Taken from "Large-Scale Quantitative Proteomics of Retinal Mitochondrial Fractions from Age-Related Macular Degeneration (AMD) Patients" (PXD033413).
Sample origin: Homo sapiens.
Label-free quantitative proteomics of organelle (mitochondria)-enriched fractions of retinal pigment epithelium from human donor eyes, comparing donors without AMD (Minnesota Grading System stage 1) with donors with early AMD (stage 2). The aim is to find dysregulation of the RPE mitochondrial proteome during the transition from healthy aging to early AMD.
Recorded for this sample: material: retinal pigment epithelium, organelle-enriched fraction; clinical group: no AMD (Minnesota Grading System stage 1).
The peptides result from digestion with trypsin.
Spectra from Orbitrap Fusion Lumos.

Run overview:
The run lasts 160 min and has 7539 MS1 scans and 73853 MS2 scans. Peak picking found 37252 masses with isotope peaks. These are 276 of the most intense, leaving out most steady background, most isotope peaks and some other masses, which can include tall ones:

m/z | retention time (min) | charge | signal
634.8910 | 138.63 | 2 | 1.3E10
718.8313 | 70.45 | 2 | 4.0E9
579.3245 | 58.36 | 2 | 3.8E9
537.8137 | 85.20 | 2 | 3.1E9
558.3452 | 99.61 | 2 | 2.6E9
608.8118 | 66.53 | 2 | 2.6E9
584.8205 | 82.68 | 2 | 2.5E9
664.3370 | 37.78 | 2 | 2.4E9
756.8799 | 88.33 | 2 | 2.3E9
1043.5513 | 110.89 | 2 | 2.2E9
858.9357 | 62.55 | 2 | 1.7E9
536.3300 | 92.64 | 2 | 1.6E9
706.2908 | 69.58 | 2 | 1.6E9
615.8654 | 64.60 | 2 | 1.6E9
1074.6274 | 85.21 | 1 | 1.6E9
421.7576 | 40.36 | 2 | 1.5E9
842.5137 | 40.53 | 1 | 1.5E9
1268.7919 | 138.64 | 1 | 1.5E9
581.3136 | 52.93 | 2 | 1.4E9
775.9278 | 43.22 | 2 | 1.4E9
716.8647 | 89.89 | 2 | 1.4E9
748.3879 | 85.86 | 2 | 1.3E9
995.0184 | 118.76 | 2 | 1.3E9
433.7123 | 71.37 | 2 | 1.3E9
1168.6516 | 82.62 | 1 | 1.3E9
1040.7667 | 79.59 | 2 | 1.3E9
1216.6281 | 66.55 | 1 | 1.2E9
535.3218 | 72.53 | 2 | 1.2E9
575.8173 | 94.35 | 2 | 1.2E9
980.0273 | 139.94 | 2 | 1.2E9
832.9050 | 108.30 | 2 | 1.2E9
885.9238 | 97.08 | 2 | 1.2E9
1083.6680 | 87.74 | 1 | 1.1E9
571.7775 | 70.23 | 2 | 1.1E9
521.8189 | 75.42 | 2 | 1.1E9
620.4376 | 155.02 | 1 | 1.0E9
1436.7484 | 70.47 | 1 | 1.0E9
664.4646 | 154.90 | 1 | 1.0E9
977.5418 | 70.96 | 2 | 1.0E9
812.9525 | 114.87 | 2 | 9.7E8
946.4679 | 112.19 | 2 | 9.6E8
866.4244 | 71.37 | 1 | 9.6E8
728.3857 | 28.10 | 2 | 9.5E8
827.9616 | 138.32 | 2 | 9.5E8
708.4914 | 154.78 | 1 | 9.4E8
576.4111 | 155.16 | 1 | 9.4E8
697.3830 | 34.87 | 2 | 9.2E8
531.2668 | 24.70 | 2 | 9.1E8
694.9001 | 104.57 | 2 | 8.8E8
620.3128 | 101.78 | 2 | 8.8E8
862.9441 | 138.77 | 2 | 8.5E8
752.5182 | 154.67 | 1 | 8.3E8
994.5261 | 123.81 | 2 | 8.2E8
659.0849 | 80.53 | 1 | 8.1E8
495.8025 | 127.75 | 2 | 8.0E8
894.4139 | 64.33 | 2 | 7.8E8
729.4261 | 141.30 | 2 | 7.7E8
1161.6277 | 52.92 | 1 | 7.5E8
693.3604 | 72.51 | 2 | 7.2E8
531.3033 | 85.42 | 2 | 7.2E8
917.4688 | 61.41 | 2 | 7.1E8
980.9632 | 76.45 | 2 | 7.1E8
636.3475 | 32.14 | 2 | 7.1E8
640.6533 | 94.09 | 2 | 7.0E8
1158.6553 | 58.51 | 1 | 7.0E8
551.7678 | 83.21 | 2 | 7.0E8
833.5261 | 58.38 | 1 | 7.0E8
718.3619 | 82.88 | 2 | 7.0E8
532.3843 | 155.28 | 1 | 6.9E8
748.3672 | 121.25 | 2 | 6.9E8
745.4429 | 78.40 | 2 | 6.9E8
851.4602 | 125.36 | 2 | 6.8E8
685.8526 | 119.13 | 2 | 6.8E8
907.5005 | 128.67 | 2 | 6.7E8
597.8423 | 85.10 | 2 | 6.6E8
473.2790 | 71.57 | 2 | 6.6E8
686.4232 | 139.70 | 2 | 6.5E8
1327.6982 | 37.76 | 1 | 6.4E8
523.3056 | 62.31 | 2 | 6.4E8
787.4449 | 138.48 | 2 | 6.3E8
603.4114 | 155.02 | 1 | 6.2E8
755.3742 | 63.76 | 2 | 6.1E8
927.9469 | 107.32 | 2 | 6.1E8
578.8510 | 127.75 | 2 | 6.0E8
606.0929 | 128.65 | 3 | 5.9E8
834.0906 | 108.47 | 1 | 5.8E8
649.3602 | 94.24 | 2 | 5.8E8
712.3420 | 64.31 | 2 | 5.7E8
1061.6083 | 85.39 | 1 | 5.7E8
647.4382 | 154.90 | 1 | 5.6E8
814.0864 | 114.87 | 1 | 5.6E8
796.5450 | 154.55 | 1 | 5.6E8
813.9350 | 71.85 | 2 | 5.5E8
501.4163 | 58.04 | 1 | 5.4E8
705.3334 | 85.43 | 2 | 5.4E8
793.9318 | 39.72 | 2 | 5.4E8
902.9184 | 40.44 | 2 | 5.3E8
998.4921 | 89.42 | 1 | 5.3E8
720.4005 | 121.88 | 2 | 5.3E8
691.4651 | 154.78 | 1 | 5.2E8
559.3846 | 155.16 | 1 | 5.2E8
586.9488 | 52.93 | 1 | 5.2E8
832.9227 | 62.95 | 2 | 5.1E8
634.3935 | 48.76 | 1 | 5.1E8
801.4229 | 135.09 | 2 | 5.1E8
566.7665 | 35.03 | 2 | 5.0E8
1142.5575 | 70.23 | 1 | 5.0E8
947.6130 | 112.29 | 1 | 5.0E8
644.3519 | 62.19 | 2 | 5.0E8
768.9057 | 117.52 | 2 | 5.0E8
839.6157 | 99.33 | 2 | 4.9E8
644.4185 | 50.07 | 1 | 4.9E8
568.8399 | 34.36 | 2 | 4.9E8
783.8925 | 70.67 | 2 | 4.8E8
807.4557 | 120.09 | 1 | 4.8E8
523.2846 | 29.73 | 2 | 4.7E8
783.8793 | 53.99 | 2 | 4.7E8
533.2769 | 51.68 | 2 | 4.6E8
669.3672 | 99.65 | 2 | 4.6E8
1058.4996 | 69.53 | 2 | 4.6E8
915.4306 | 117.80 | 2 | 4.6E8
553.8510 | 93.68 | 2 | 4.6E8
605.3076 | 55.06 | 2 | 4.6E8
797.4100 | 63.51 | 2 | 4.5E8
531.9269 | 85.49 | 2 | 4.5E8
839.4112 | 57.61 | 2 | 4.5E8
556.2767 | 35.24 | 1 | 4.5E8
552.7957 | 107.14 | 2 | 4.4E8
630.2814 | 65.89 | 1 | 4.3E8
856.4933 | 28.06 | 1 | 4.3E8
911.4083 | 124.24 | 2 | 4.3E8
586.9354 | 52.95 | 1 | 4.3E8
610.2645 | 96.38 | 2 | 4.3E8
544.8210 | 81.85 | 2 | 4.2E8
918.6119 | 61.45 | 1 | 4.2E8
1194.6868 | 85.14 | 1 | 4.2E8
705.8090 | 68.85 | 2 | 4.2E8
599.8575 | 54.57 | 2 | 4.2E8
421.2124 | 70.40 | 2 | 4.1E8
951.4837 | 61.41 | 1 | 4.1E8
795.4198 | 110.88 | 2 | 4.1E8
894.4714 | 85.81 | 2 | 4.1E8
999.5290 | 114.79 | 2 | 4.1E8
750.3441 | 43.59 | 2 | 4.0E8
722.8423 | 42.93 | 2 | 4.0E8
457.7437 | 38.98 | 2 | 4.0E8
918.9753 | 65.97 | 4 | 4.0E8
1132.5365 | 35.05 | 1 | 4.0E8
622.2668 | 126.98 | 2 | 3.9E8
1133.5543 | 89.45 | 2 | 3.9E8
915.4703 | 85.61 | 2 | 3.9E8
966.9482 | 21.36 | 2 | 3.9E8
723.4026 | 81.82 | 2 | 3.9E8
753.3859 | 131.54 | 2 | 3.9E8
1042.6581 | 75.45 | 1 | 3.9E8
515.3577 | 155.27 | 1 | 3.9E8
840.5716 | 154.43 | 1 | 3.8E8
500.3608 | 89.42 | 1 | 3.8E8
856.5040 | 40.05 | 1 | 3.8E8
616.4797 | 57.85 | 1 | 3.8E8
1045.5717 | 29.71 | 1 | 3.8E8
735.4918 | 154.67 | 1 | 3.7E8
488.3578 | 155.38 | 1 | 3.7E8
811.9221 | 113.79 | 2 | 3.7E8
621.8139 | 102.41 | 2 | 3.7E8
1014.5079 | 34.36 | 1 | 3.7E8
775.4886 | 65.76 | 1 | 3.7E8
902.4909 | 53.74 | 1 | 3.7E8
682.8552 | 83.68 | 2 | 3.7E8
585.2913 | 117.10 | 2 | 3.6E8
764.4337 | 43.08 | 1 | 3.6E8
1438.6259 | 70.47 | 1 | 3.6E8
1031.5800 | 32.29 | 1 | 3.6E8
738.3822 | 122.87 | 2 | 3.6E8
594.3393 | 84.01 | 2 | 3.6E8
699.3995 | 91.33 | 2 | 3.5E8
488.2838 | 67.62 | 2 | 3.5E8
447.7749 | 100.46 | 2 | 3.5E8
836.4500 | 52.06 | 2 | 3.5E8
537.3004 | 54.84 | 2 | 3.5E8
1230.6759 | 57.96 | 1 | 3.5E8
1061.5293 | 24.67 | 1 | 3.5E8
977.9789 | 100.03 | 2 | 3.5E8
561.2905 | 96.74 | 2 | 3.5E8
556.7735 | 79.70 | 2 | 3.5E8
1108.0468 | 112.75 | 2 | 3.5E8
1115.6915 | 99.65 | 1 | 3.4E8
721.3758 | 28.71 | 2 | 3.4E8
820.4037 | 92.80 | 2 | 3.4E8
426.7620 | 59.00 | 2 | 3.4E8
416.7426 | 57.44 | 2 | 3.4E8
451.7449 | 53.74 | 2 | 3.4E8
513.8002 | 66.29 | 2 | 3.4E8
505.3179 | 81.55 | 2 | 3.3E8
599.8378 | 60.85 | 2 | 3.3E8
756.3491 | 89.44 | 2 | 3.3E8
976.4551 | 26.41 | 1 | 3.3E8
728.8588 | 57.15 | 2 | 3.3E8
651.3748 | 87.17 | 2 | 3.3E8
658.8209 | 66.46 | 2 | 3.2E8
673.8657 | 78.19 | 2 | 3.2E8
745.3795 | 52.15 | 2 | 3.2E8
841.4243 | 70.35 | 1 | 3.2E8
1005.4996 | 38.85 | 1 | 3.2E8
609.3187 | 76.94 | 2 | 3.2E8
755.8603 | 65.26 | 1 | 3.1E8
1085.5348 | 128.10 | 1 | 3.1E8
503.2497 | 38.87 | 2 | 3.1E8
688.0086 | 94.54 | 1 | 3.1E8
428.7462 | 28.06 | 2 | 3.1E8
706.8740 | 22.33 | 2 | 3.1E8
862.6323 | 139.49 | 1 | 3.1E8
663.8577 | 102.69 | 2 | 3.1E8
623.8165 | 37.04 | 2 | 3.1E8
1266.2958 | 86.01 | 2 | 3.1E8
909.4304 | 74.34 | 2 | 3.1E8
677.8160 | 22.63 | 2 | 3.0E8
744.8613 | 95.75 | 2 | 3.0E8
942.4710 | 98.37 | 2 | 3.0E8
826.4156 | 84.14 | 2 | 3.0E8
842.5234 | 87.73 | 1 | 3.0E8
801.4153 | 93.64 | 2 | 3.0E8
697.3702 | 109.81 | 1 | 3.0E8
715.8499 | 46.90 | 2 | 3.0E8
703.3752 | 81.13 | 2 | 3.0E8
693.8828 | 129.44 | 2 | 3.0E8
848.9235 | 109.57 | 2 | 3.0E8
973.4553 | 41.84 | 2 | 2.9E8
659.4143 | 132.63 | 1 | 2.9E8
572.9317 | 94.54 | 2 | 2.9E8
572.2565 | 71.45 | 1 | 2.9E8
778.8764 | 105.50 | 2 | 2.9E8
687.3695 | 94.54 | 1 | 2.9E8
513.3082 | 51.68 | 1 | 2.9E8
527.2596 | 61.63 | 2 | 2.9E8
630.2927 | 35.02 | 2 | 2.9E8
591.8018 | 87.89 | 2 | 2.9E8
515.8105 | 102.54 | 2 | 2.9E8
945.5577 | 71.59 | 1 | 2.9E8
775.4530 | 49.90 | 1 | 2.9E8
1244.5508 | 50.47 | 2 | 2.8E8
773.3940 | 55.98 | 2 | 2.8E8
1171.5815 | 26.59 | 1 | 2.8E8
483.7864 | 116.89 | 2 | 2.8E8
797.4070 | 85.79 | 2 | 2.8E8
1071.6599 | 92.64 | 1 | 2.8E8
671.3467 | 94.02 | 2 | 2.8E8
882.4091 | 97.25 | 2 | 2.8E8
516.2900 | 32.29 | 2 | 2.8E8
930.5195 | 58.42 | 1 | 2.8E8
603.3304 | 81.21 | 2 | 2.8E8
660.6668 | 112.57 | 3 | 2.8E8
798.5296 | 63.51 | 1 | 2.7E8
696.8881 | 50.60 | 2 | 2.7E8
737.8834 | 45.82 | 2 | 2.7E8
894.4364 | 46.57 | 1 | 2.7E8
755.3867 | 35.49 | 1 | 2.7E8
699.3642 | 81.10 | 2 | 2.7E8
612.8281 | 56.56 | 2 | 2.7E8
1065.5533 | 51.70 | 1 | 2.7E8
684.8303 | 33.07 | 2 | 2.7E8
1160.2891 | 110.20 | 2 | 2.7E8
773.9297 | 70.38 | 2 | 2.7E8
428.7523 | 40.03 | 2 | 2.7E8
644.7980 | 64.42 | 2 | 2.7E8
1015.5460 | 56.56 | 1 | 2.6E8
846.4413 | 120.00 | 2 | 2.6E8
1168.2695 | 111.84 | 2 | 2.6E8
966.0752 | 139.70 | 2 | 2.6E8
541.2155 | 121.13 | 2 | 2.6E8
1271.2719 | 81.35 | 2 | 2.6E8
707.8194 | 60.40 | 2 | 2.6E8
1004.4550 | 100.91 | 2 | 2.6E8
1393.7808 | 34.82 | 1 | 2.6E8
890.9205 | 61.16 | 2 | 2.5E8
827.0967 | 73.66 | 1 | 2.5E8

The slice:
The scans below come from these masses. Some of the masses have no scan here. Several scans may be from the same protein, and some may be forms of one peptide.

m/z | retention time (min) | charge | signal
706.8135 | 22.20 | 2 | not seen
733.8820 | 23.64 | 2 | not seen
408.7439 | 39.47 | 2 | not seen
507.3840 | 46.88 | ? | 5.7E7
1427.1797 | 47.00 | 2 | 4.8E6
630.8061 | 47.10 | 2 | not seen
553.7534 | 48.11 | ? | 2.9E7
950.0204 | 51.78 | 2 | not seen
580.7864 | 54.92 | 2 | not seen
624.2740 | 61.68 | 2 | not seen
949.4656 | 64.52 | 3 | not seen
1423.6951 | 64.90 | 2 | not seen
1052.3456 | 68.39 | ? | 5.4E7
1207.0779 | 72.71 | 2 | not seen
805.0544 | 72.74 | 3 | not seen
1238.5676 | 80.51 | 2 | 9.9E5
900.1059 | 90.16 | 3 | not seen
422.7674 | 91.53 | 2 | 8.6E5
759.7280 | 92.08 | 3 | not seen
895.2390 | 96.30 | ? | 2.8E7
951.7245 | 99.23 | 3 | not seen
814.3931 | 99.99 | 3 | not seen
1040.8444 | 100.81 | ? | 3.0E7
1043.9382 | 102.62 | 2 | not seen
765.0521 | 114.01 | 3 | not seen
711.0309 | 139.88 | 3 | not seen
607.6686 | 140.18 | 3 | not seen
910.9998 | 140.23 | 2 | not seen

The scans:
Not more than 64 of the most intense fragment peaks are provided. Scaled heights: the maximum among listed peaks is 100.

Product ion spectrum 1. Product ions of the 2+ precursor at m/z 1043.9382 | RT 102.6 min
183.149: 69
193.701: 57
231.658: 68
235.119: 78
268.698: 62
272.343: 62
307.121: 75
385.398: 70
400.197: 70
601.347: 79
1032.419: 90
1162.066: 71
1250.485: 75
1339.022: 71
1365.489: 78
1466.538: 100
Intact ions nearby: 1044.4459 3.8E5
Top candidate: LGSSYITDSMVEDC[Carbamidomethyl]EPHF
Probability: 0.90
Protein: Glycerophosphodiester phosphodiesterase 1 (GDE1, Q9NZC3)
What each peak is:
y3+ 400.197
y8+ 1032.419
y10+ 1250.485
y11+ 1365.489
y12+ 1466.538

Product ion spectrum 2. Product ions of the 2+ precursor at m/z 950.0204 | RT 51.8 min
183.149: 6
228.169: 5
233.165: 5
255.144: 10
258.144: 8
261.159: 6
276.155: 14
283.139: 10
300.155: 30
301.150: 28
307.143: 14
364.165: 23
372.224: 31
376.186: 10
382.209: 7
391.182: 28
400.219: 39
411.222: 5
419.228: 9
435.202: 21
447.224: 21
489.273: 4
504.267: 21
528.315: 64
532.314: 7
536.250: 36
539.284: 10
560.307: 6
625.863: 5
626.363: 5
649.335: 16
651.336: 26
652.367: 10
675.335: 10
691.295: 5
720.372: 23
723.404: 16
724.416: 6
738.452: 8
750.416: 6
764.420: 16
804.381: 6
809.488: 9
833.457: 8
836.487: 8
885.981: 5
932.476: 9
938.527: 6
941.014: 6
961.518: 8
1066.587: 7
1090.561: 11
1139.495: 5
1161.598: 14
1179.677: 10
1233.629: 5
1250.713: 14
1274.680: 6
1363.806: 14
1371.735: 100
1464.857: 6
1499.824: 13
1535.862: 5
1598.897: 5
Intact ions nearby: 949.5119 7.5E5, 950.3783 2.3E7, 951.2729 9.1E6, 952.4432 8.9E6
Top candidate: KGDVKPLAEQIAITAGC[Carbamidomethyl]K
Probability: 0.99
Protein: Liver carboxylesterase 1 (CES1, P23141)
What each peak is:
int VK 228.169
b3-H2O+ 283.139
b3+ 301.150
y2+ 307.143
y3+ 364.165
a4+ 372.224
b4-H2O+ 382.209
b4+ 400.219
int PLAE 411.222
y4+ 435.202
b5+ 528.315
y5+ 536.250
int PLAEQ 539.284
b12++ 625.863
b12++ isotope 626.363
y6+ 649.335
int PLAEQI 652.367
y7+ 720.372
b14-NH3++ 724.416
b7+ 738.452
y14++ 750.416
b8+ 809.488
y8+ 833.457
y17++ 885.981
b9+ 938.527
prec-H2O++ 941.014
y9+ 961.518
b10+ 1066.587
y10+ 1090.561
y11+ 1161.598
b11+ 1179.677
b12+ 1250.713
y12+ 1274.680
b13+ 1363.806
y13+ 1371.735
b14+ 1464.857
y14+ 1499.824
b15+ 1535.862
y15+ 1598.897

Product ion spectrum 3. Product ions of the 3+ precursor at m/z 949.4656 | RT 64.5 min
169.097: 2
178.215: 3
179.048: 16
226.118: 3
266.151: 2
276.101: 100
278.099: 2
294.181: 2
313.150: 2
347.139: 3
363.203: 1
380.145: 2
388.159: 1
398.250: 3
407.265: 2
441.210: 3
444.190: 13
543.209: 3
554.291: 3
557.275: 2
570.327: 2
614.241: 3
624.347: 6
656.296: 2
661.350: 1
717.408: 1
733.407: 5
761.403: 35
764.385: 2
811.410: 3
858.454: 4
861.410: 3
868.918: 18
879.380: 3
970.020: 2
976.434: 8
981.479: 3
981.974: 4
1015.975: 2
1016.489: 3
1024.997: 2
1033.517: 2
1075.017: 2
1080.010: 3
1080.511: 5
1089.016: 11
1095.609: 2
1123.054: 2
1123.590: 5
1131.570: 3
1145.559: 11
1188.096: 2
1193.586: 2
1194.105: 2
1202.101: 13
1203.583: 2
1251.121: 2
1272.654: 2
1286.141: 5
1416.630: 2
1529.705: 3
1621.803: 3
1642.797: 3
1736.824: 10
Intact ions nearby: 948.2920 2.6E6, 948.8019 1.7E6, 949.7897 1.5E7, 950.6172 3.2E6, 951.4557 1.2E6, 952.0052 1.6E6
Top candidate: GLARPEHPPPAPTGQDDPQSQLLPAPC[Carbamidomethyl]
Probability: 0.99
Protein: Endosomal/lysosomal proton channel TMEM175 (TMEM175, Q9BSA9)
What each peak is:
int PA 169.097
y1+ 179.048
int PQ 226.118
int PPA 266.151
y2+ 276.101
int PQS 313.150
y3+ 347.139
int PPPA 363.203
b4+ 398.250
int PQSQ 441.210
y4+ 444.190
int PQSQL 554.291
y5+ 557.275
int PTGQDD 614.241
b6+ 624.347
b13++ 661.350
a7+ 733.407
b7+ 761.403
b16++ 811.410
b8+ 858.454
b17++ 868.918
b19++ 981.479
b19++ isotope 981.974
b20-H2O++ 1015.975
b20-NH3++ 1016.489
b20++ 1024.997
b21-H2O++ 1080.010
b21-NH3++ 1080.511
b21++ 1089.016
a11+ 1095.609
b11+ 1123.590
b22++ 1145.559
b23-NH3++ 1193.586
b23++ 1202.101
b25++ 1286.141
b16+ 1621.803
b17+ 1736.824

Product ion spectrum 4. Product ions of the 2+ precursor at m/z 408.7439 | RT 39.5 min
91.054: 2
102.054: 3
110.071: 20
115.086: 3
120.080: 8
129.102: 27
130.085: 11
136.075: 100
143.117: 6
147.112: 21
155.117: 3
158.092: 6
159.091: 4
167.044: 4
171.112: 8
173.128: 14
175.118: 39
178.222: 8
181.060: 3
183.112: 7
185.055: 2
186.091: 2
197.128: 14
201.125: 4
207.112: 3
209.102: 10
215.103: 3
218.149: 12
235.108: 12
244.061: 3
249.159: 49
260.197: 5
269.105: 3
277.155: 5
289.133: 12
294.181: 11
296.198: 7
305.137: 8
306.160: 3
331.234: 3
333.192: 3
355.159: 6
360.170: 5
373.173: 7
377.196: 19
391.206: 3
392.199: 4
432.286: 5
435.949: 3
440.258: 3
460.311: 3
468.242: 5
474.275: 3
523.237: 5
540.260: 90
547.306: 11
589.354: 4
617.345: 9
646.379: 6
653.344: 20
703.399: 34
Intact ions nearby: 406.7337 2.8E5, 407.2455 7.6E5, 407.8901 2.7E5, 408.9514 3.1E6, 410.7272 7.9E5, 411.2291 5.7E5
Top candidate: LGVDTIAK
Probability: 0.99
Protein: UBX domain-containing protein 6 (UBXN6, Q9BZV1)
What each peak is:
y1-H2O+ 129.102
y1-NH3+ 130.085
a2+ 143.117
y1+ 147.112
b2+ 171.112
y2-NH3+ 201.125
y2+ 218.149
y3+ 331.234
y4+ 432.286
b5-H2O+ 468.242
y5+ 547.306
y6+ 646.379
y7+ 703.399

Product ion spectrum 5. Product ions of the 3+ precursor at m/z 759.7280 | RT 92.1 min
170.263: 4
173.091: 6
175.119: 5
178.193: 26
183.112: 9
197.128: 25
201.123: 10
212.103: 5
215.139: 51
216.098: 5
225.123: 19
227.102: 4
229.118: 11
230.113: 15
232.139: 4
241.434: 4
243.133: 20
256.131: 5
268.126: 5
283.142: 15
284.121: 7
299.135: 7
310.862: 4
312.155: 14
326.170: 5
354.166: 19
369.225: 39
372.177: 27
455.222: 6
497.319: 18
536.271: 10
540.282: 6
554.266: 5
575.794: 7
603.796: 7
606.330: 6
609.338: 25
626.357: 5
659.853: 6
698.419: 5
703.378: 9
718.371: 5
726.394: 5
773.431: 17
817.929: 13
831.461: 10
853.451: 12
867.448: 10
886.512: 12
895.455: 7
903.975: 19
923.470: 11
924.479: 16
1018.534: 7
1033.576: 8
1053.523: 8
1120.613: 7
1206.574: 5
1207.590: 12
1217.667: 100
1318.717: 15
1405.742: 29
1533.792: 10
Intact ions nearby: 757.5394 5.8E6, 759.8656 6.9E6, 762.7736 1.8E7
Top candidate: EIEVTATQSTPSFLFEKPPR
Probability: 0.99
Protein: Isoform 3 of Microtubule-associated protein 4 (MAP4, P27816-3)
What each peak is:
int TA 173.091
y1+ 175.119
int VT-H2O 183.112
int VT 201.123
int TQ-H2O 212.103
a2+ 215.139
int QS 216.098
b2-H2O+ 225.123
int EV 229.118
int TQ 230.113
b2+ 243.133
b3-H2O+ 354.166
y3+ 369.225
b3+ 372.177
y4+ 497.319
y10++ 609.338
y5+ 626.357
y11++ 659.853
y12++ 703.378
y6+ 773.431
y14++ 817.929
y15++ 853.451
y7+ 886.512
y16-NH3++ 895.455
y16++ 903.975
y8+ 1033.576
y9+ 1120.613
y10+ 1217.667
y11+ 1318.717
y12+ 1405.742
y13+ 1533.792

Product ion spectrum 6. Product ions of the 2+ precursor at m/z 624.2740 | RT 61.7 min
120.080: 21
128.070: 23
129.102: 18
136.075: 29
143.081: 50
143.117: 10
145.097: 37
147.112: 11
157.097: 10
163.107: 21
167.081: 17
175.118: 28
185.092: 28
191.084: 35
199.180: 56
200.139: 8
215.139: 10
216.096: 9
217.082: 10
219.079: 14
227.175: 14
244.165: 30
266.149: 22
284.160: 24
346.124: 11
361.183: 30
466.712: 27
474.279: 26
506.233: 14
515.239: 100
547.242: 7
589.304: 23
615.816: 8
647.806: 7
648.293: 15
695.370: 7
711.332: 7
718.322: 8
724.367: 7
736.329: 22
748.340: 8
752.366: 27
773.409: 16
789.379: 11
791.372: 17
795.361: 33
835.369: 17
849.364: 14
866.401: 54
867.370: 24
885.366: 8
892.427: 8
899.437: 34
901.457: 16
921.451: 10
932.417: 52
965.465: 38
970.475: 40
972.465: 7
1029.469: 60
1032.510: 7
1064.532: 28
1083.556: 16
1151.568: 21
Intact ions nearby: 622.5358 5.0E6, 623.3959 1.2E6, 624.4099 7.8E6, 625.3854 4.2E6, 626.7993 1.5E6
Top candidate: SMPPSFGYSM[Oxidation]K
Probability: 0.99
Protein: Integrin alpha-V (ITGAV, P06756)
What each peak is:
imm. F 120.080
y1-H2O+ 129.102
imm. Y 136.075
y1+ 147.112
a2+ 191.084
b2+ 219.079
y8++ 466.712
y9-H2O++ 506.233
y9++ 515.239
y7+ 835.369
b8-H2O+ 849.364
b8+ 867.370
y8+ 932.417
y9-CH4SO+ 965.465
y9+ 1029.469

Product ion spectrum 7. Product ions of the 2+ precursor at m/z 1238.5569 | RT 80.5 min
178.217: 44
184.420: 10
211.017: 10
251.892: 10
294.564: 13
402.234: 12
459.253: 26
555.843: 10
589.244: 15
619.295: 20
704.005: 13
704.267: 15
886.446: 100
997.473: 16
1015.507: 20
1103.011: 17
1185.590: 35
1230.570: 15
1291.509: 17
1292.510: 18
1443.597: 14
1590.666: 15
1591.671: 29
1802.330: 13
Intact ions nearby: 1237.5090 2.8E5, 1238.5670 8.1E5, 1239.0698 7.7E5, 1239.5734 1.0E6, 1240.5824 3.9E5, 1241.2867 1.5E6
Top candidate: C[Pyro-carbamidomethyl]KPGYDSQGSLDGLEPGLC[Carbamidomethyl]GPGTK
Probability: 0.40
Protein: Interphotoreceptor matrix proteoglycan 1 (IMPG1, Q17R60), if the peptide is right
What each peak is:
y4+ 402.234
y5+ 459.253
b5+ 589.244
y6+ 619.295
b6+ 704.267
y9+ 886.446
y10-H2O+ 997.473
y22++ 1103.011
y12+ 1185.590
b12+ 1291.509
b12+ isotope 1292.510
b14-H2O+ 1443.597
b15+ 1590.666

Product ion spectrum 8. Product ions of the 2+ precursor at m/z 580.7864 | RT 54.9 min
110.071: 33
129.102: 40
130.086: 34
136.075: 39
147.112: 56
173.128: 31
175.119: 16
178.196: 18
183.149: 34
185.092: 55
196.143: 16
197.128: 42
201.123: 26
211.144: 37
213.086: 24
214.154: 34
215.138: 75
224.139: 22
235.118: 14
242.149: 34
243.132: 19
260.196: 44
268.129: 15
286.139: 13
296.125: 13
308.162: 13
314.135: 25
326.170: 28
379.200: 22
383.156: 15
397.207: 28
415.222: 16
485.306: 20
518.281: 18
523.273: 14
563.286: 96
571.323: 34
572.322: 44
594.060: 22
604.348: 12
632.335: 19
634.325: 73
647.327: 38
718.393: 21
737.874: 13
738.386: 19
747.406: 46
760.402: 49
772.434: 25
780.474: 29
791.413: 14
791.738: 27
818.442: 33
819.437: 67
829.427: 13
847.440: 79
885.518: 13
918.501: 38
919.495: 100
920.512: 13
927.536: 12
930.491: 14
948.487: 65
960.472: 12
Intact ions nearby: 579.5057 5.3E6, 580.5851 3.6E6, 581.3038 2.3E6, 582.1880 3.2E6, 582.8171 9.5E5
Top candidate: DPTSLEEEIK
Probability: 0.99
Protein: Glycerol-3-phosphate acyltransferase 4 (GPAT4, Q86UL3)
What each peak is:
y1-H2O+ 129.102
y1-NH3+ 130.086
y1+ 147.112
a2+ 185.092
b2+ 213.086
y2+ 260.196
a3+ 286.139
b3-H2O+ 296.125
b3+ 314.135
b4-H2O+ 383.156
y7-H2O++ 415.222
y4+ 518.281
y9++ 523.273
y5+ 647.327
y6+ 760.402
y7-H2O+ 829.427
y7+ 847.440
y8+ 948.487
Probable co-eluting peptide: EITALAPSTMK, charge 2, m/z 581.31; its peaks: b2+ 243.132, y3+ 379.200, y5+ 563.286, y6+ 634.325, y7+ 747.406, y8+ 818.442, y9+ 919.495

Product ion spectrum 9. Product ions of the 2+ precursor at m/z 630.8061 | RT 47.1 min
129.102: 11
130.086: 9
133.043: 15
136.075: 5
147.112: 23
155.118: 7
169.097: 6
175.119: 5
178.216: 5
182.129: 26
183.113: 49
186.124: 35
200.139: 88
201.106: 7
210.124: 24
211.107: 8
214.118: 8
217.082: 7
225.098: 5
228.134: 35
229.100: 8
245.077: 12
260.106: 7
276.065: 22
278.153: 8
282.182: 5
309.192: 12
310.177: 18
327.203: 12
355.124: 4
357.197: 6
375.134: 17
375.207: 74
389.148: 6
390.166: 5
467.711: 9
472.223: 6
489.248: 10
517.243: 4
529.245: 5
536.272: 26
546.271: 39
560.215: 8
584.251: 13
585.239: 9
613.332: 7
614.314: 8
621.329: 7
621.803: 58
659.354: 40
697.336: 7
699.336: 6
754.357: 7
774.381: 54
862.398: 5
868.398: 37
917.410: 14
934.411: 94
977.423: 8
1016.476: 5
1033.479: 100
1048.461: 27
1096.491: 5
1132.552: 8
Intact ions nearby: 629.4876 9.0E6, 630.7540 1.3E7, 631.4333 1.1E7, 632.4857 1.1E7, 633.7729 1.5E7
Top candidate: QVVC[Carbamidomethyl]DLGNPMK
Probability: 0.99
Protein: Integrin alpha-V (ITGAV, P06756)
What each peak is:
y1-H2O+ 129.102
y1-NH3+ 130.086
imm. C(cam) 133.043
y1+ 147.112
a2+ 200.139
int PM-CO 201.106
b2-H2O+ 210.124
b2-NH3+ 211.107
b2+ 228.134
int PM 229.100
int VC[Carbamidomethyl] 260.106
int C[Carbamidomethyl]D 276.065
y2+ 278.153
b3-H2O+ 309.192
b3-NH3+ 310.177
b3+ 327.203
y3-H2O+ 357.197
int VC[Carbamidomethyl]D 375.134
y3+ 375.207
int C[Carbamidomethyl]DL 389.148
y8++ 467.711
y4-NH3+ 472.223
y4+ 489.248
y9++ 517.243
y5-NH3+ 529.245
y5+ 546.271
b5-H2O+ 584.251
b5-NH3+ 585.239
prec-H2O++ 621.803
y6+ 659.354
b6-H2O+ 697.336
b7-H2O+ 754.357
y7+ 774.381
b8-H2O+ 868.398
y8+ 934.411
y9+ 1033.479
b10-H2O+ 1096.491
y10+ 1132.552
Probable co-eluting peptide: NVADYYPEYK, charge 2, m/z 631.29; its peaks: b2+ 214.118, y4+ 536.272, y5+ 699.336, y6+ 862.398, y7+ 977.423, y8+ 1048.461

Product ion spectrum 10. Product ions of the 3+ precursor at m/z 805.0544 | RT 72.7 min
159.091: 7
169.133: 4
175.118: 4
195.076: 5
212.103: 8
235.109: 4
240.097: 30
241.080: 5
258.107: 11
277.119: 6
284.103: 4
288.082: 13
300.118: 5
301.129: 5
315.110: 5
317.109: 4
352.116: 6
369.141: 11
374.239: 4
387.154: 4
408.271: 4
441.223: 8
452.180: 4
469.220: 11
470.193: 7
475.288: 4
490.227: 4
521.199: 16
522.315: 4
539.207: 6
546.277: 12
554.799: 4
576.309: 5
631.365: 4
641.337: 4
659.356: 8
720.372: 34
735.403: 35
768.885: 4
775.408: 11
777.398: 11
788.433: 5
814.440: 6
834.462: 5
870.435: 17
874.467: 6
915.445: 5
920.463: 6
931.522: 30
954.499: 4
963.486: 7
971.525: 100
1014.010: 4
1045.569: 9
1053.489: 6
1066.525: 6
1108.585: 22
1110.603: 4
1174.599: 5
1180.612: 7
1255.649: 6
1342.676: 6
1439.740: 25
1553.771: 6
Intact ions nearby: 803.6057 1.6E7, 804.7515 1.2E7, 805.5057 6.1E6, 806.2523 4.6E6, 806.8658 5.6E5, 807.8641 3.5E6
Top candidate: EQETSVWNPSFHPVAQGSLGSR
Probability: 0.99
Protein: Isoform 3 of Microtubule-associated protein 4 (MAP4, P27816-3)
What each peak is:
imm. W 159.091
y1+ 175.118
int NP 212.103
int SF 235.109
b2-H2O+ 240.097
b2-NH3+ 241.080
b2+ 258.107
int WN 301.129
b3-H2O+ 369.141
b3+ 387.154
int PSFH 469.220
b4-H2O+ 470.193
y11-NH3++ 546.277
y11++ 554.799
y6+ 576.309
y14++ 720.372
y15-NH3++ 768.885
y8+ 775.408
y15++ 777.398
y16++ 870.435
y9+ 874.467
y10-NH3+ 954.499
y18++ 963.486
y10+ 971.525
y19++ 1014.010
y11+ 1108.585
y12+ 1255.649
y13+ 1342.676
y14+ 1439.740
y15+ 1553.771

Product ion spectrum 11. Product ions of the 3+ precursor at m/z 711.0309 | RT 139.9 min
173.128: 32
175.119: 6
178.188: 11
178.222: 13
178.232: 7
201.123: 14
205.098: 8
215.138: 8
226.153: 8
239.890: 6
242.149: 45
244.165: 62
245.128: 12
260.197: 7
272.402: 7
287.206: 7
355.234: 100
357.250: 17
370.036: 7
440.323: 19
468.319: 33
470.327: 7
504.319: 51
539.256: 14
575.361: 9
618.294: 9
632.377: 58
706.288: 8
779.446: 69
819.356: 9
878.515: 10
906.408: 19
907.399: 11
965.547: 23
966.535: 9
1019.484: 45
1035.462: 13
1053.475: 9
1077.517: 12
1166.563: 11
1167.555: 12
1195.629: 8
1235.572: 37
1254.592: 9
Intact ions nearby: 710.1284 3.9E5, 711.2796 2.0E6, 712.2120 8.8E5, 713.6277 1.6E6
Top candidate: TVIGD[Dehydrated]HGDELFSVFGAPFLK
Probability: 0.40
Could also be: TVIGDHGD[Dehydrated]ELFSVFGAPFLK (prob. 0.40); TVIGDHGDE[Dehydrated]LFSVFGAPFLK (prob. 0.05)
The peaks do not settle the modification site.
Protein: Liver carboxylesterase 1 (CES1, P23141)
What each peak is (top candidate):
a2+ 173.128
b2+ 201.123
int FG 205.098
int PF 245.128
y2+ 260.197
y4+ 504.319
y5+ 575.361
b12-H2O++ 618.294
y6+ 632.377
y7+ 779.446
y8+ 878.515
y9+ 965.547
b10+ 1019.484
b12-H2O+ 1235.572

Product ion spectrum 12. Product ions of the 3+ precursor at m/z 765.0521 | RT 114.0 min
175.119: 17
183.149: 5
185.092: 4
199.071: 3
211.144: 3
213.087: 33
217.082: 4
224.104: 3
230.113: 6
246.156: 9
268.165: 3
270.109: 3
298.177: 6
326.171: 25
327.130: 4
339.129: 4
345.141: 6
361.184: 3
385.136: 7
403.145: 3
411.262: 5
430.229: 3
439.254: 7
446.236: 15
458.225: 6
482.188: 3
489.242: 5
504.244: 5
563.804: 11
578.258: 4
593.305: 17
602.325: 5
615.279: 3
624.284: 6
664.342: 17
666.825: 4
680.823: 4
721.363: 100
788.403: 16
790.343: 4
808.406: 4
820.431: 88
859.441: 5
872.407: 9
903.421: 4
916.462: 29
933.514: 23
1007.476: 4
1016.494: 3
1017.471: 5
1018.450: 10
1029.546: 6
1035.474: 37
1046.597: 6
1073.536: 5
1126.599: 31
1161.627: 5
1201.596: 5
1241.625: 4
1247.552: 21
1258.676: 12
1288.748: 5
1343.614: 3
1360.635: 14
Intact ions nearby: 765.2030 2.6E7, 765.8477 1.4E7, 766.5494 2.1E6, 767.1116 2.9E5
Top candidate: GATDIDKNGYPDLIVGAFGVDR
Probability: 0.99
Protein: Integrin alpha-V (ITGAV, P06756)
What each peak is:
y1+ 175.119
int PD-CO 185.092
int TD-H2O 199.071
int PD 213.087
int TD 217.082
b3+ 230.113
int PDL 326.171
b4-H2O+ 327.130
b4+ 345.141
y7++ 361.184
a5+ 430.229
int PDLI 439.254
y4+ 446.236
b5+ 458.225
y5+ 593.305
b12-H2O++ 615.279
b12++ 624.284
y6+ 664.342
b13++ 680.823
y7+ 721.363
y8+ 820.431
b9+ 872.407
y9+ 933.514
a10+ 1007.476
b10-H2O+ 1017.471
b10-NH3+ 1018.450
b10+ 1035.474
y10+ 1046.597
y11+ 1161.627
b12+ 1247.552
y12+ 1258.676
b13-NH3+ 1343.614
b13+ 1360.635

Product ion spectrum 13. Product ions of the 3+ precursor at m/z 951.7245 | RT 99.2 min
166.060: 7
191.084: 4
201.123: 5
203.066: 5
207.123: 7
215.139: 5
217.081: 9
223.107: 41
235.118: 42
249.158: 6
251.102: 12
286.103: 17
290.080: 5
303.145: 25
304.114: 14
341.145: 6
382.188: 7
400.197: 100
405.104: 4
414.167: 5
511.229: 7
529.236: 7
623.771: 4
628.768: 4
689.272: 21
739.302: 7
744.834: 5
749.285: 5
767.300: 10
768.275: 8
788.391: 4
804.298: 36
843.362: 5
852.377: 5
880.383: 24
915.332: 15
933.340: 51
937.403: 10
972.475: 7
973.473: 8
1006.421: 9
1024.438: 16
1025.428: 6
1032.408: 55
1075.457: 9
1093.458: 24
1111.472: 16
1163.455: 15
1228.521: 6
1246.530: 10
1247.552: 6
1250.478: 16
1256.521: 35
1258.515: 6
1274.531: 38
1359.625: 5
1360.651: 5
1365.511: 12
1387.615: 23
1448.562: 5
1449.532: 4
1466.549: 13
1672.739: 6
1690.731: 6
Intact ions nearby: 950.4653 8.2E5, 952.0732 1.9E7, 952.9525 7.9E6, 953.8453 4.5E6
Relative to scan 1, this peptide measures about 766.29 Da heavier. Shared peaks include that scan's y3+, y8+, y10+, y11+ and y12+.
Top candidate: SYYESHLGSSYITDSMVEDC[Carbamidomethyl]EPHF
Probability: 0.99
Protein: Glycerophosphodiester phosphodiesterase 1 (GDE1, Q9NZC3)
What each peak is:
int DS 203.066
int PH-CO 207.123
int IT 215.139
int ES 217.081
a2+ 223.107
int PH 235.118
b2+ 251.102
int TDS-H2O 286.103
int C[Carbamidomethyl]E 290.080
y2+ 303.145
int TDS 304.114
y3-H2O+ 382.188
y3+ 400.197
int EDC[Carbamidomethyl] 405.104
b3+ 414.167
y4-H2O+ 511.229
y4+ 529.236
b11-H2O++ 628.768
y5+ 689.272
a6+ 739.302
b13++ 744.834
b6-H2O+ 749.285
b6+ 767.300
y6+ 804.298
b7+ 880.383
y7-H2O+ 915.332
y7+ 933.340
b8+ 937.403
b9-H2O+ 1006.421
b9+ 1024.438
y8+ 1032.408
b10-H2O+ 1093.458
b10+ 1111.472
y9+ 1163.455
a11+ 1246.530
y10+ 1250.478
b11-H2O+ 1256.521
b11+ 1274.531
a12+ 1359.625
y11+ 1365.511
b12+ 1387.615
y12+ 1466.549
b15+ 1690.731

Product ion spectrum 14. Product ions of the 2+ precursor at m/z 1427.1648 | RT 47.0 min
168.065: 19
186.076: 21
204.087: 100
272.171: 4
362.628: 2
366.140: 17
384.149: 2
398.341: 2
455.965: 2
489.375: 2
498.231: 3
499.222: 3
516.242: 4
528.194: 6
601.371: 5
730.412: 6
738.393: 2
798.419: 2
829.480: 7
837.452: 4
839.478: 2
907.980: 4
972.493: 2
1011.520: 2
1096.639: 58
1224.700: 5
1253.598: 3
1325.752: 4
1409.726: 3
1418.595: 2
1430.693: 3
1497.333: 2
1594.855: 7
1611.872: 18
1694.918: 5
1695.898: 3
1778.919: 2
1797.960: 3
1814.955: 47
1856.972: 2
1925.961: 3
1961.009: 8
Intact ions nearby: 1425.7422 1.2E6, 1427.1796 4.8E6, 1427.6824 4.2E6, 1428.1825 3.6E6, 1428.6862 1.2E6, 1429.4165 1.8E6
Top candidate: AN[Glycan:HexNAc3Hex3Fuc1]TTQPGIVEGGQVLK
Probability: 0.90
Protein: Integrin alpha-V (ITGAV, P06756)
What each peak is:
HexNAc-2H2O 168.065
HexNAc-H2O 186.076
HexNAc 204.087
HexHexNAc 366.140
b5-H2O+ 498.231
b5-NH3+ 499.222
b5+ 516.242
Hex2HexNAc 528.194
y6+ 601.371
y7+ 730.412
y8+ 829.480
Y1++ 907.980
b10+ 1011.520
y11+ 1096.639
y12+ 1224.700
y13+ 1325.752
Y0+ 1611.872
Y1+ 1814.955
Y1+Fuc+ 1961.009

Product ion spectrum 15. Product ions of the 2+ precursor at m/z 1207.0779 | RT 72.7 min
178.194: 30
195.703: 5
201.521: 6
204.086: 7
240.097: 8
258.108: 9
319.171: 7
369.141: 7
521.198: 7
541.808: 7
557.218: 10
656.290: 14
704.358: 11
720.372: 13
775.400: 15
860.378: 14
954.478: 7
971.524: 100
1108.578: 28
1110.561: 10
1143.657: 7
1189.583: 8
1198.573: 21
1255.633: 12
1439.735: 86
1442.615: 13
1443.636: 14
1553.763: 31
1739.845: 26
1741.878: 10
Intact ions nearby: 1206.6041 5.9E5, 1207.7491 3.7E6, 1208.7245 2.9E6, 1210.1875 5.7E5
Same neutral mass as scan 10, in a different charge state and at about the same time. Recurring here: that scan's b2+, y8+, y10+, y11+, y12+, y14+, y14++ and y15+.
Top candidate: EQETSVWNPSFHPVAQGSLGSR
Probability: 0.90
Protein: Isoform 3 of Microtubule-associated protein 4 (MAP4, P27816-3)
What each peak is:
b2-H2O+ 240.097
b2+ 258.108
y3+ 319.171
b3-H2O+ 369.141
b5-H2O+ 557.218
b6-H2O+ 656.290
y7+ 704.358
y14++ 720.372
y8+ 775.400
b7+ 860.378
y18-H2O++ 954.478
y10+ 971.524
y11+ 1108.578
prec-NH3++ 1198.573
y12+ 1255.633
y14+ 1439.735
b12+ 1442.615
y15+ 1553.763
y16+ 1739.845

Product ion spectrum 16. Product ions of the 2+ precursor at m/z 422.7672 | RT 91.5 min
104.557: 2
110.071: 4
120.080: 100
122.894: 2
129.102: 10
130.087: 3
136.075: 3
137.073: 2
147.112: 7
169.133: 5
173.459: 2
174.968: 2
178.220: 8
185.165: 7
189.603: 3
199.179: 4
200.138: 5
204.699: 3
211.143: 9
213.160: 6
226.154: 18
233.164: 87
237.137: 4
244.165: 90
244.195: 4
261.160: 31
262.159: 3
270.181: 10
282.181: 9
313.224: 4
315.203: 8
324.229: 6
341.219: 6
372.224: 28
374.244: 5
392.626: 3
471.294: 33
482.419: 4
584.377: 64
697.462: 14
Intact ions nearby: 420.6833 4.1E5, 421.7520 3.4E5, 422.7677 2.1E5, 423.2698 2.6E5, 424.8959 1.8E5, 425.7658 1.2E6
Top candidate: FLLVGAPK
Probability: 0.99
Protein: Integrin alpha-V (ITGAV, P06756)
What each peak is:
imm. F 120.080
y1-H2O+ 129.102
y1-NH3+ 130.087
y1+ 147.112
int LV-CO 185.165
int LV 213.160
y2-H2O+ 226.154
a2+ 233.164
y2+ 244.165
b2+ 261.160
int LVG 270.181
y3+ 315.203
int LVGA 341.219
y4+ 372.224
b3+ 374.244
y5+ 471.294
y6+ 584.377
y7+ 697.462

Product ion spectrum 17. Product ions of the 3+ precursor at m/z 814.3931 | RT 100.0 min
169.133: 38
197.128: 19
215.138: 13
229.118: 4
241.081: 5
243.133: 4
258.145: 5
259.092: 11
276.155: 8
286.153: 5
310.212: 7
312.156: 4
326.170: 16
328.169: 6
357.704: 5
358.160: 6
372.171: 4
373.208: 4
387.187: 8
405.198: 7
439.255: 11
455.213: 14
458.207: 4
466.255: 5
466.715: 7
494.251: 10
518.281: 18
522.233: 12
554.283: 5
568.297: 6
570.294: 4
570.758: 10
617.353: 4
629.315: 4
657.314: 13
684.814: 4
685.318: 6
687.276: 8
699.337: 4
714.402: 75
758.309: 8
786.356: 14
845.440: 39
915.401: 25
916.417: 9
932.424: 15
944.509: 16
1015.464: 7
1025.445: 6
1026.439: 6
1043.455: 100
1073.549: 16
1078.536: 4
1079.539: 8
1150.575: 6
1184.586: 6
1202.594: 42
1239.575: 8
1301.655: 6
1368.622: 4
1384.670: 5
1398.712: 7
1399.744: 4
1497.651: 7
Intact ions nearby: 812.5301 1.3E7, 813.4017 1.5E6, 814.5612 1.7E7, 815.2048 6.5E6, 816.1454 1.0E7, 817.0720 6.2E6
Top candidate: VWAHYEEQPVEEVMPVLEEK
Probability: 0.99
Protein: Staphylococcal nuclease domain-containing protein 1 (SND1, Q7KZF4)
What each peak is:
int PV-CO 169.133
int PV 197.128
int LE-CO 215.138
int VE 229.118
int EE-H2O 241.081
int LE 243.133
y2-H2O+ 258.145
int EE 259.092
y2+ 276.155
b2+ 286.153
int PVL 310.212
int PVE 326.170
int VMP 328.169
y6++ 357.704
int VEE 358.160
y3-H2O+ 387.187
y3+ 405.198
int PVLE 439.255
int PVEE 455.213
b7++ 458.207
a4+ 466.255
b4+ 494.251
y4+ 518.281
b8++ 522.233
int PVEEV 554.283
int PVLEE 568.297
b9++ 570.758
y5+ 617.353
a5+ 629.315
b5+ 657.314
b11++ 684.814
int PVEEVM 685.318
y6+ 714.402
b6+ 786.356
y7+ 845.440
b7+ 915.401
y8+ 944.509
a8+ 1015.464
b8-H2O+ 1025.445
b8-NH3+ 1026.439
b8+ 1043.455
y9+ 1073.549
y10-H2O+ 1184.586
y10+ 1202.594
b10+ 1239.575
y11+ 1301.655
b11+ 1368.622
y12+ 1398.712
b12+ 1497.651

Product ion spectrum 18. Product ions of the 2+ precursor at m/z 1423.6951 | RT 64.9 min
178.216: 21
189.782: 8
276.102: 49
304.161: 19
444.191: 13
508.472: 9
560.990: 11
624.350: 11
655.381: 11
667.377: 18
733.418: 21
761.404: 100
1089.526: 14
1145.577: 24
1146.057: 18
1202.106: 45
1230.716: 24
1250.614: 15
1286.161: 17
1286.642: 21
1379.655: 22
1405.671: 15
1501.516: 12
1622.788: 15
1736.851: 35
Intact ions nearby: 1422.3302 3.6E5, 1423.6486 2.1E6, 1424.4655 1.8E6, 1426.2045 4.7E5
Same neutral mass as scan 3, in a different charge state and at about the same time. Shared peaks include that scan's b6+, b7+, b17+, b22++, b23++, b25++, y2+ and y4+.
Top candidate: GLARPEHPPPAPTGQDDPQSQLLPAPC[Carbamidomethyl]
Probability: 0.90
Protein: Endosomal/lysosomal proton channel TMEM175 (TMEM175, Q9BSA9)
What each peak is:
y2+ 276.102
y4+ 444.191
b6+ 624.350
int PQSQLL 667.377
b7+ 761.404
b22++ 1145.577
b23++ 1202.106
b24++ 1250.614
b25++ 1286.161
b17+ 1736.851

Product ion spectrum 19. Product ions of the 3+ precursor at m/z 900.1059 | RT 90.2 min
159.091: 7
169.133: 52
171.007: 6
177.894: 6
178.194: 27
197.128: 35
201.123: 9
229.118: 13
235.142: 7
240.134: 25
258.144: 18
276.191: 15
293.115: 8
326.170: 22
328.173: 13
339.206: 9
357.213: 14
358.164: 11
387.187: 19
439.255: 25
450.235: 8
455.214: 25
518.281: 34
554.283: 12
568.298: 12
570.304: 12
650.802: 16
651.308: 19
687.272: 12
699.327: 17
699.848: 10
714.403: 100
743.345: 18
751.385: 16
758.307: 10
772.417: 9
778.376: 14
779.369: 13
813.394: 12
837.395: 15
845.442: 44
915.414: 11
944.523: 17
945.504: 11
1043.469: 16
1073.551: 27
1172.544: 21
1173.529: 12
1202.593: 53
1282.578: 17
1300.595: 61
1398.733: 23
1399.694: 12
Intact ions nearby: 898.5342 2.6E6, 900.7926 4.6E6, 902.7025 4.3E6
Compared with scan 17, the neutral mass is about 257.14 Da heavier. Recurring here: that scan's y4+, y6+, y7+, y8+, y9+, y10+ and y12+. Shifted by that mass, divided by the ion's charge: that scan's b4+ to 751.385 (b6+ here), b7+ to 1172.544 (b9+ here), b8+ to 1300.595 (b10+ here), b8++ to 650.802 (b10++ here), b9++ to 699.327 (b11++ here).
Top candidate: EKVWAHYEEQPVEEVMPVLEEK
Probability: 0.99
Protein: Staphylococcal nuclease domain-containing protein 1 (SND1, Q7KZF4)
What each peak is:
imm. W 159.091
int PV-CO 169.133
int PV 197.128
int VE-CO 201.123
int VE 229.118
b2-H2O+ 240.134
b2+ 258.144
int YE 293.115
int PVE 326.170
b3-H2O+ 339.206
b3+ 357.213
int VEE 358.164
y3-H2O+ 387.187
int PVLE 439.255
int PVEE 455.214
y4+ 518.281
int PVEEV 554.283
int PVLEE 568.298
b10++ 650.802
b10++ isotope 651.308
b11++ 699.327
y6+ 714.403
b6+ 751.385
b13++ 813.394
y7+ 845.442
y8+ 944.523
y9+ 1073.551
b9+ 1172.544
y10+ 1202.593
b10-H2O+ 1282.578
b10+ 1300.595
y12+ 1398.733

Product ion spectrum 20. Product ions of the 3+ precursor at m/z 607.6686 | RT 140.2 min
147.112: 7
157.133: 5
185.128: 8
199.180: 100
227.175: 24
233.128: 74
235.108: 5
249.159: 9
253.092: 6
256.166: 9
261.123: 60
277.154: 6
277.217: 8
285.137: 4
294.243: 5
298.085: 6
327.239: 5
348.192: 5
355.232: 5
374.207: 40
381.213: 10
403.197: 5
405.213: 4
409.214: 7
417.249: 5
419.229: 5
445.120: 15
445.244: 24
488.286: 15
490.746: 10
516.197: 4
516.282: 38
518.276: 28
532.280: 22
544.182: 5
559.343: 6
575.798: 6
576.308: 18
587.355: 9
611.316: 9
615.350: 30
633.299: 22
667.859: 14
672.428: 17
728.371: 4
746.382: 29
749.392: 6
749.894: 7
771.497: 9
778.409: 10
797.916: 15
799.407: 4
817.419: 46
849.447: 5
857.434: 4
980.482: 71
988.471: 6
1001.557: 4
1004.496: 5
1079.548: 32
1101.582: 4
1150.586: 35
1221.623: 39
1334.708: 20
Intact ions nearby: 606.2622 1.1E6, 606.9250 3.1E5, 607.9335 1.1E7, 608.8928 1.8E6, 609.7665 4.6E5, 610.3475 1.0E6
Top candidate: LLPYLAAVYALDHFSK
Probability: 0.99
Protein: Peroxisomal acyl-coenzyme A oxidase 3 (ACOX3, O15254)
What each peak is:
y1+ 147.112
int LA-CO 157.133
int LA 185.128
a2+ 199.180
b2+ 227.175
int PY-CO 233.128
int YA 235.108
int YL-CO 249.159
int DH 253.092
int LAA 256.166
int PY 261.123
int YL 277.154
int YLA 348.192
int LAAV 355.232
int LPY 374.207
y3+ 381.213
int AAVY 405.213
y7++ 409.214
int YLAA 419.229
int PYLA 445.244
y8++ 490.746
int PYLAA 516.282
y4+ 518.276
y14+++ 532.280
y10++ 575.798
y11++ 611.316
int PYLAAV 615.350
y5+ 633.299
y12++ 667.859
y6-H2O+ 728.371
y6+ 746.382
y13++ 749.392
y13++ isotope 749.894
y14++ 797.916
y7-H2O+ 799.407
y7+ 817.419
y8+ 980.482
y9+ 1079.548
y10+ 1150.586
y11+ 1221.623
y12+ 1334.708

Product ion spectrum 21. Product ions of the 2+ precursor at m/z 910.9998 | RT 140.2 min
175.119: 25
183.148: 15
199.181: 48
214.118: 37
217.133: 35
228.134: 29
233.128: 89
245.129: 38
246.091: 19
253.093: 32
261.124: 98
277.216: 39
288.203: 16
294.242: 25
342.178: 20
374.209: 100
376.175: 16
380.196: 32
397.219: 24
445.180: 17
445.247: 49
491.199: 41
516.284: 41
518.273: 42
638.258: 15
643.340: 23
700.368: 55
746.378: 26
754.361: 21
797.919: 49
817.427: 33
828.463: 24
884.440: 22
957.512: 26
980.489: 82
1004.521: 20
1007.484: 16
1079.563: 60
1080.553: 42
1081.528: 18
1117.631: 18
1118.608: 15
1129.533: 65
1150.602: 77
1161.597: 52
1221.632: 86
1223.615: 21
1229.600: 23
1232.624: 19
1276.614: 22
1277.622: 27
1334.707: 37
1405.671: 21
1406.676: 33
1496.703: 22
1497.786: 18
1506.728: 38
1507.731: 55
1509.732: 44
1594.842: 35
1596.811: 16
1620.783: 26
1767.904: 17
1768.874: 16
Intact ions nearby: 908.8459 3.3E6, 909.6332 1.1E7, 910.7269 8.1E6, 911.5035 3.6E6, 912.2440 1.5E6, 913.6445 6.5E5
The same neutral mass as scan 20, at another charge and at about the same time. Recurring here: that scan's y6+, y7+, y8+, y9+, y10+, y11+, y12+ and y14++.
Top candidate: LLPYLAAVYALDHFSK
Probability: 0.99
Protein: Peroxisomal acyl-coenzyme A oxidase 3 (ACOX3, O15254)
What each peak is:
a2+ 199.181
int LPY 374.209
int PYLA 445.247
int PYLAA 516.284
y4+ 518.273
y6+ 746.378
y14++ 797.919
y7+ 817.427
y8+ 980.489
y9+ 1079.563
y10+ 1150.602
y11+ 1221.632
y12+ 1334.707
y13+ 1497.786
y14+ 1594.842

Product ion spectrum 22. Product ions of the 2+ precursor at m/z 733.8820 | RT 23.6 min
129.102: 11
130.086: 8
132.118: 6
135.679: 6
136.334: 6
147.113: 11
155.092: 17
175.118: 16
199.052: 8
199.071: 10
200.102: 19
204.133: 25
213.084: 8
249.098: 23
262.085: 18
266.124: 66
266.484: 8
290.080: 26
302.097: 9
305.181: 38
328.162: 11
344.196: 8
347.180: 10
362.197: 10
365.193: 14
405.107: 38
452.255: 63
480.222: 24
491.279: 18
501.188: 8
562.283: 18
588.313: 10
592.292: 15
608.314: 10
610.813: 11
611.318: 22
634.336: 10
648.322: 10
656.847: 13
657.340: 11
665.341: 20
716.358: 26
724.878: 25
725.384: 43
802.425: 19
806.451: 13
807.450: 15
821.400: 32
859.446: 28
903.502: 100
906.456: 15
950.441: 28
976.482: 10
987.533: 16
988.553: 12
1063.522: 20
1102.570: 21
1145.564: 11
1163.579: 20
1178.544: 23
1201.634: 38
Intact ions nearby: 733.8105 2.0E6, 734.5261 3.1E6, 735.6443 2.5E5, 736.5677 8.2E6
Top candidate: HQVDKGPVDSVTGK
Probability: 0.99
Protein: Plexin-B1 (PLXNB1, O43157)
What each peak is:
y1-H2O+ 129.102
y1-NH3+ 130.086
y1+ 147.113
y2+ 204.133
b2-NH3+ 249.098
b2+ 266.124
y3+ 305.181
b3-H2O+ 347.180
b3+ 365.193
b4+ 480.222
y5+ 491.279
b5+ 608.314
y13-NH3++ 656.847
b6+ 665.341
prec-H2O++ 724.878
prec-H2O++ isotope 725.384
y8+ 802.425
y9+ 859.446
b9+ 976.482
y10+ 987.533
b10+ 1063.522
y11+ 1102.570
b11-NH3+ 1145.564
y12+ 1201.634

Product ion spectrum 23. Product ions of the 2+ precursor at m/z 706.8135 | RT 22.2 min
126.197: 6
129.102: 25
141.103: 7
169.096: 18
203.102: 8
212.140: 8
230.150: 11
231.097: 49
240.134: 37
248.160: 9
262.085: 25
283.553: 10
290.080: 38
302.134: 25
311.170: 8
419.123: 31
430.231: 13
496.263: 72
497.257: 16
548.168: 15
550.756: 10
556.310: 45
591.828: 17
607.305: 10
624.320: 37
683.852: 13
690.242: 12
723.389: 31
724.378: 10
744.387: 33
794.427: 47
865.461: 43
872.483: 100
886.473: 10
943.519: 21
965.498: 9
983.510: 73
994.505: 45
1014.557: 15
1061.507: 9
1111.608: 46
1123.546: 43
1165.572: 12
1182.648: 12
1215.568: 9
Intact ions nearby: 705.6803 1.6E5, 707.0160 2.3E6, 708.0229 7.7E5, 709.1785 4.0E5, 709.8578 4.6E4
Top candidate: C[Carbamidomethyl]EEEAAVQPHSR
Probability: 0.99
Protein: LIM and calponin homology domains-containing protein 1 (LIMCH1, Q9UPQ0)
What each peak is:
a2+ 262.085
b2+ 290.080
b3+ 419.123
y4+ 496.263
b4+ 548.168
y5+ 624.320
b6+ 690.242
y6+ 723.389
y7+ 794.427
y8+ 865.461
y9+ 994.505
y10+ 1123.546

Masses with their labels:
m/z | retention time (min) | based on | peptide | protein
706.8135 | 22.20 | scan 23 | C[Carbamidomethyl]EEEAAVQPHSR | LIMCH1
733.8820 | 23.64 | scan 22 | HQVDKGPVDSVTGK | PLXNB1
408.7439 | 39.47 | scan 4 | LGVDTIAK | UBXN6
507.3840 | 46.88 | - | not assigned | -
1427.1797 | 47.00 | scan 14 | AN[Glycan:HexNAc3Hex3Fuc1]TTQPGIVEGGQVLK | ITGAV
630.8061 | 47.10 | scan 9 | QVVC[Carbamidomethyl]DLGNPMK | ITGAV
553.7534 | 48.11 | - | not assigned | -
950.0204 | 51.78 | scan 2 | KGDVKPLAEQIAITAGC[Carbamidomethyl]K | CES1
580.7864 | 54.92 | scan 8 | DPTSLEEEIK | GPAT4
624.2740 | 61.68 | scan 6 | SMPPSFGYSM[Oxidation]K | ITGAV
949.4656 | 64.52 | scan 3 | GLARPEHPPPAPTGQDDPQSQLLPAPC[Carbamidomethyl] | TMEM175
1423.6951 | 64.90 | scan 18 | GLARPEHPPPAPTGQDDPQSQLLPAPC[Carbamidomethyl] | TMEM175
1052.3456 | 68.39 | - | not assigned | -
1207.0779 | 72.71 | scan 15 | EQETSVWNPSFHPVAQGSLGSR | MAP4
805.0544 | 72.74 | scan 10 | EQETSVWNPSFHPVAQGSLGSR | MAP4
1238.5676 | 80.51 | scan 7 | C[Pyro-carbamidomethyl]KPGYDSQGSLDGLEPGLC[Carbamidomethyl]GPGTK (only a guess) | IMPG1, if the peptide is right
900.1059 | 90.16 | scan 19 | EKVWAHYEEQPVEEVMPVLEEK | SND1
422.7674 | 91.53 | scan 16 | FLLVGAPK | ITGAV
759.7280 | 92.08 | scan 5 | EIEVTATQSTPSFLFEKPPR | MAP4
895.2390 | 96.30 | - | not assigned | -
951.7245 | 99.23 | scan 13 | SYYESHLGSSYITDSMVEDC[Carbamidomethyl]EPHF | GDE1
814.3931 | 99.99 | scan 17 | VWAHYEEQPVEEVMPVLEEK | SND1
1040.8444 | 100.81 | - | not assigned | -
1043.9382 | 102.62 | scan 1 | LGSSYITDSMVEDC[Carbamidomethyl]EPHF | GDE1
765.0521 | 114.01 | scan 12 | GATDIDKNGYPDLIVGAFGVDR | ITGAV
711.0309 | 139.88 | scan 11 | TVIGD[Dehydrated]HGDELFSVFGAPFLK (site uncertain) | CES1
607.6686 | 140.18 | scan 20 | LLPYLAAVYALDHFSK | ACOX3
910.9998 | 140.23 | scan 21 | LLPYLAAVYALDHFSK | ACOX3

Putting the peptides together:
- Scans 1 and 13: 2 peptides of Glycerophosphodiester phosphodiesterase 1 (GDE1, Q9NZC3). These scans cover residues 308-331 of its 331 residues.
- Scans 2 and 11: 2 peptides of Liver carboxylesterase 1 (CES1, P23141). These scans cover residues 258-275 and 463-482 of its 567 residues.
- Scans 5, 10 and 15: 2 peptides of Isoform 3 of Microtubule-associated protein 4 (MAP4, P27816-3). These scans cover residues 178-199 and 469-488 of its 539 residues.
- Scans 6, 9, 12, 14 and 16: 5 peptides of Integrin alpha-V (ITGAV, P06756). These scans cover residues 65-88, 429-461 and 708-718 of its 1048 residues.
- Scans 17 and 19: 2 peptides of Staphylococcal nuclease domain-containing protein 1 (SND1, Q7KZF4). These scans cover residues 655-676 of its 910 residues.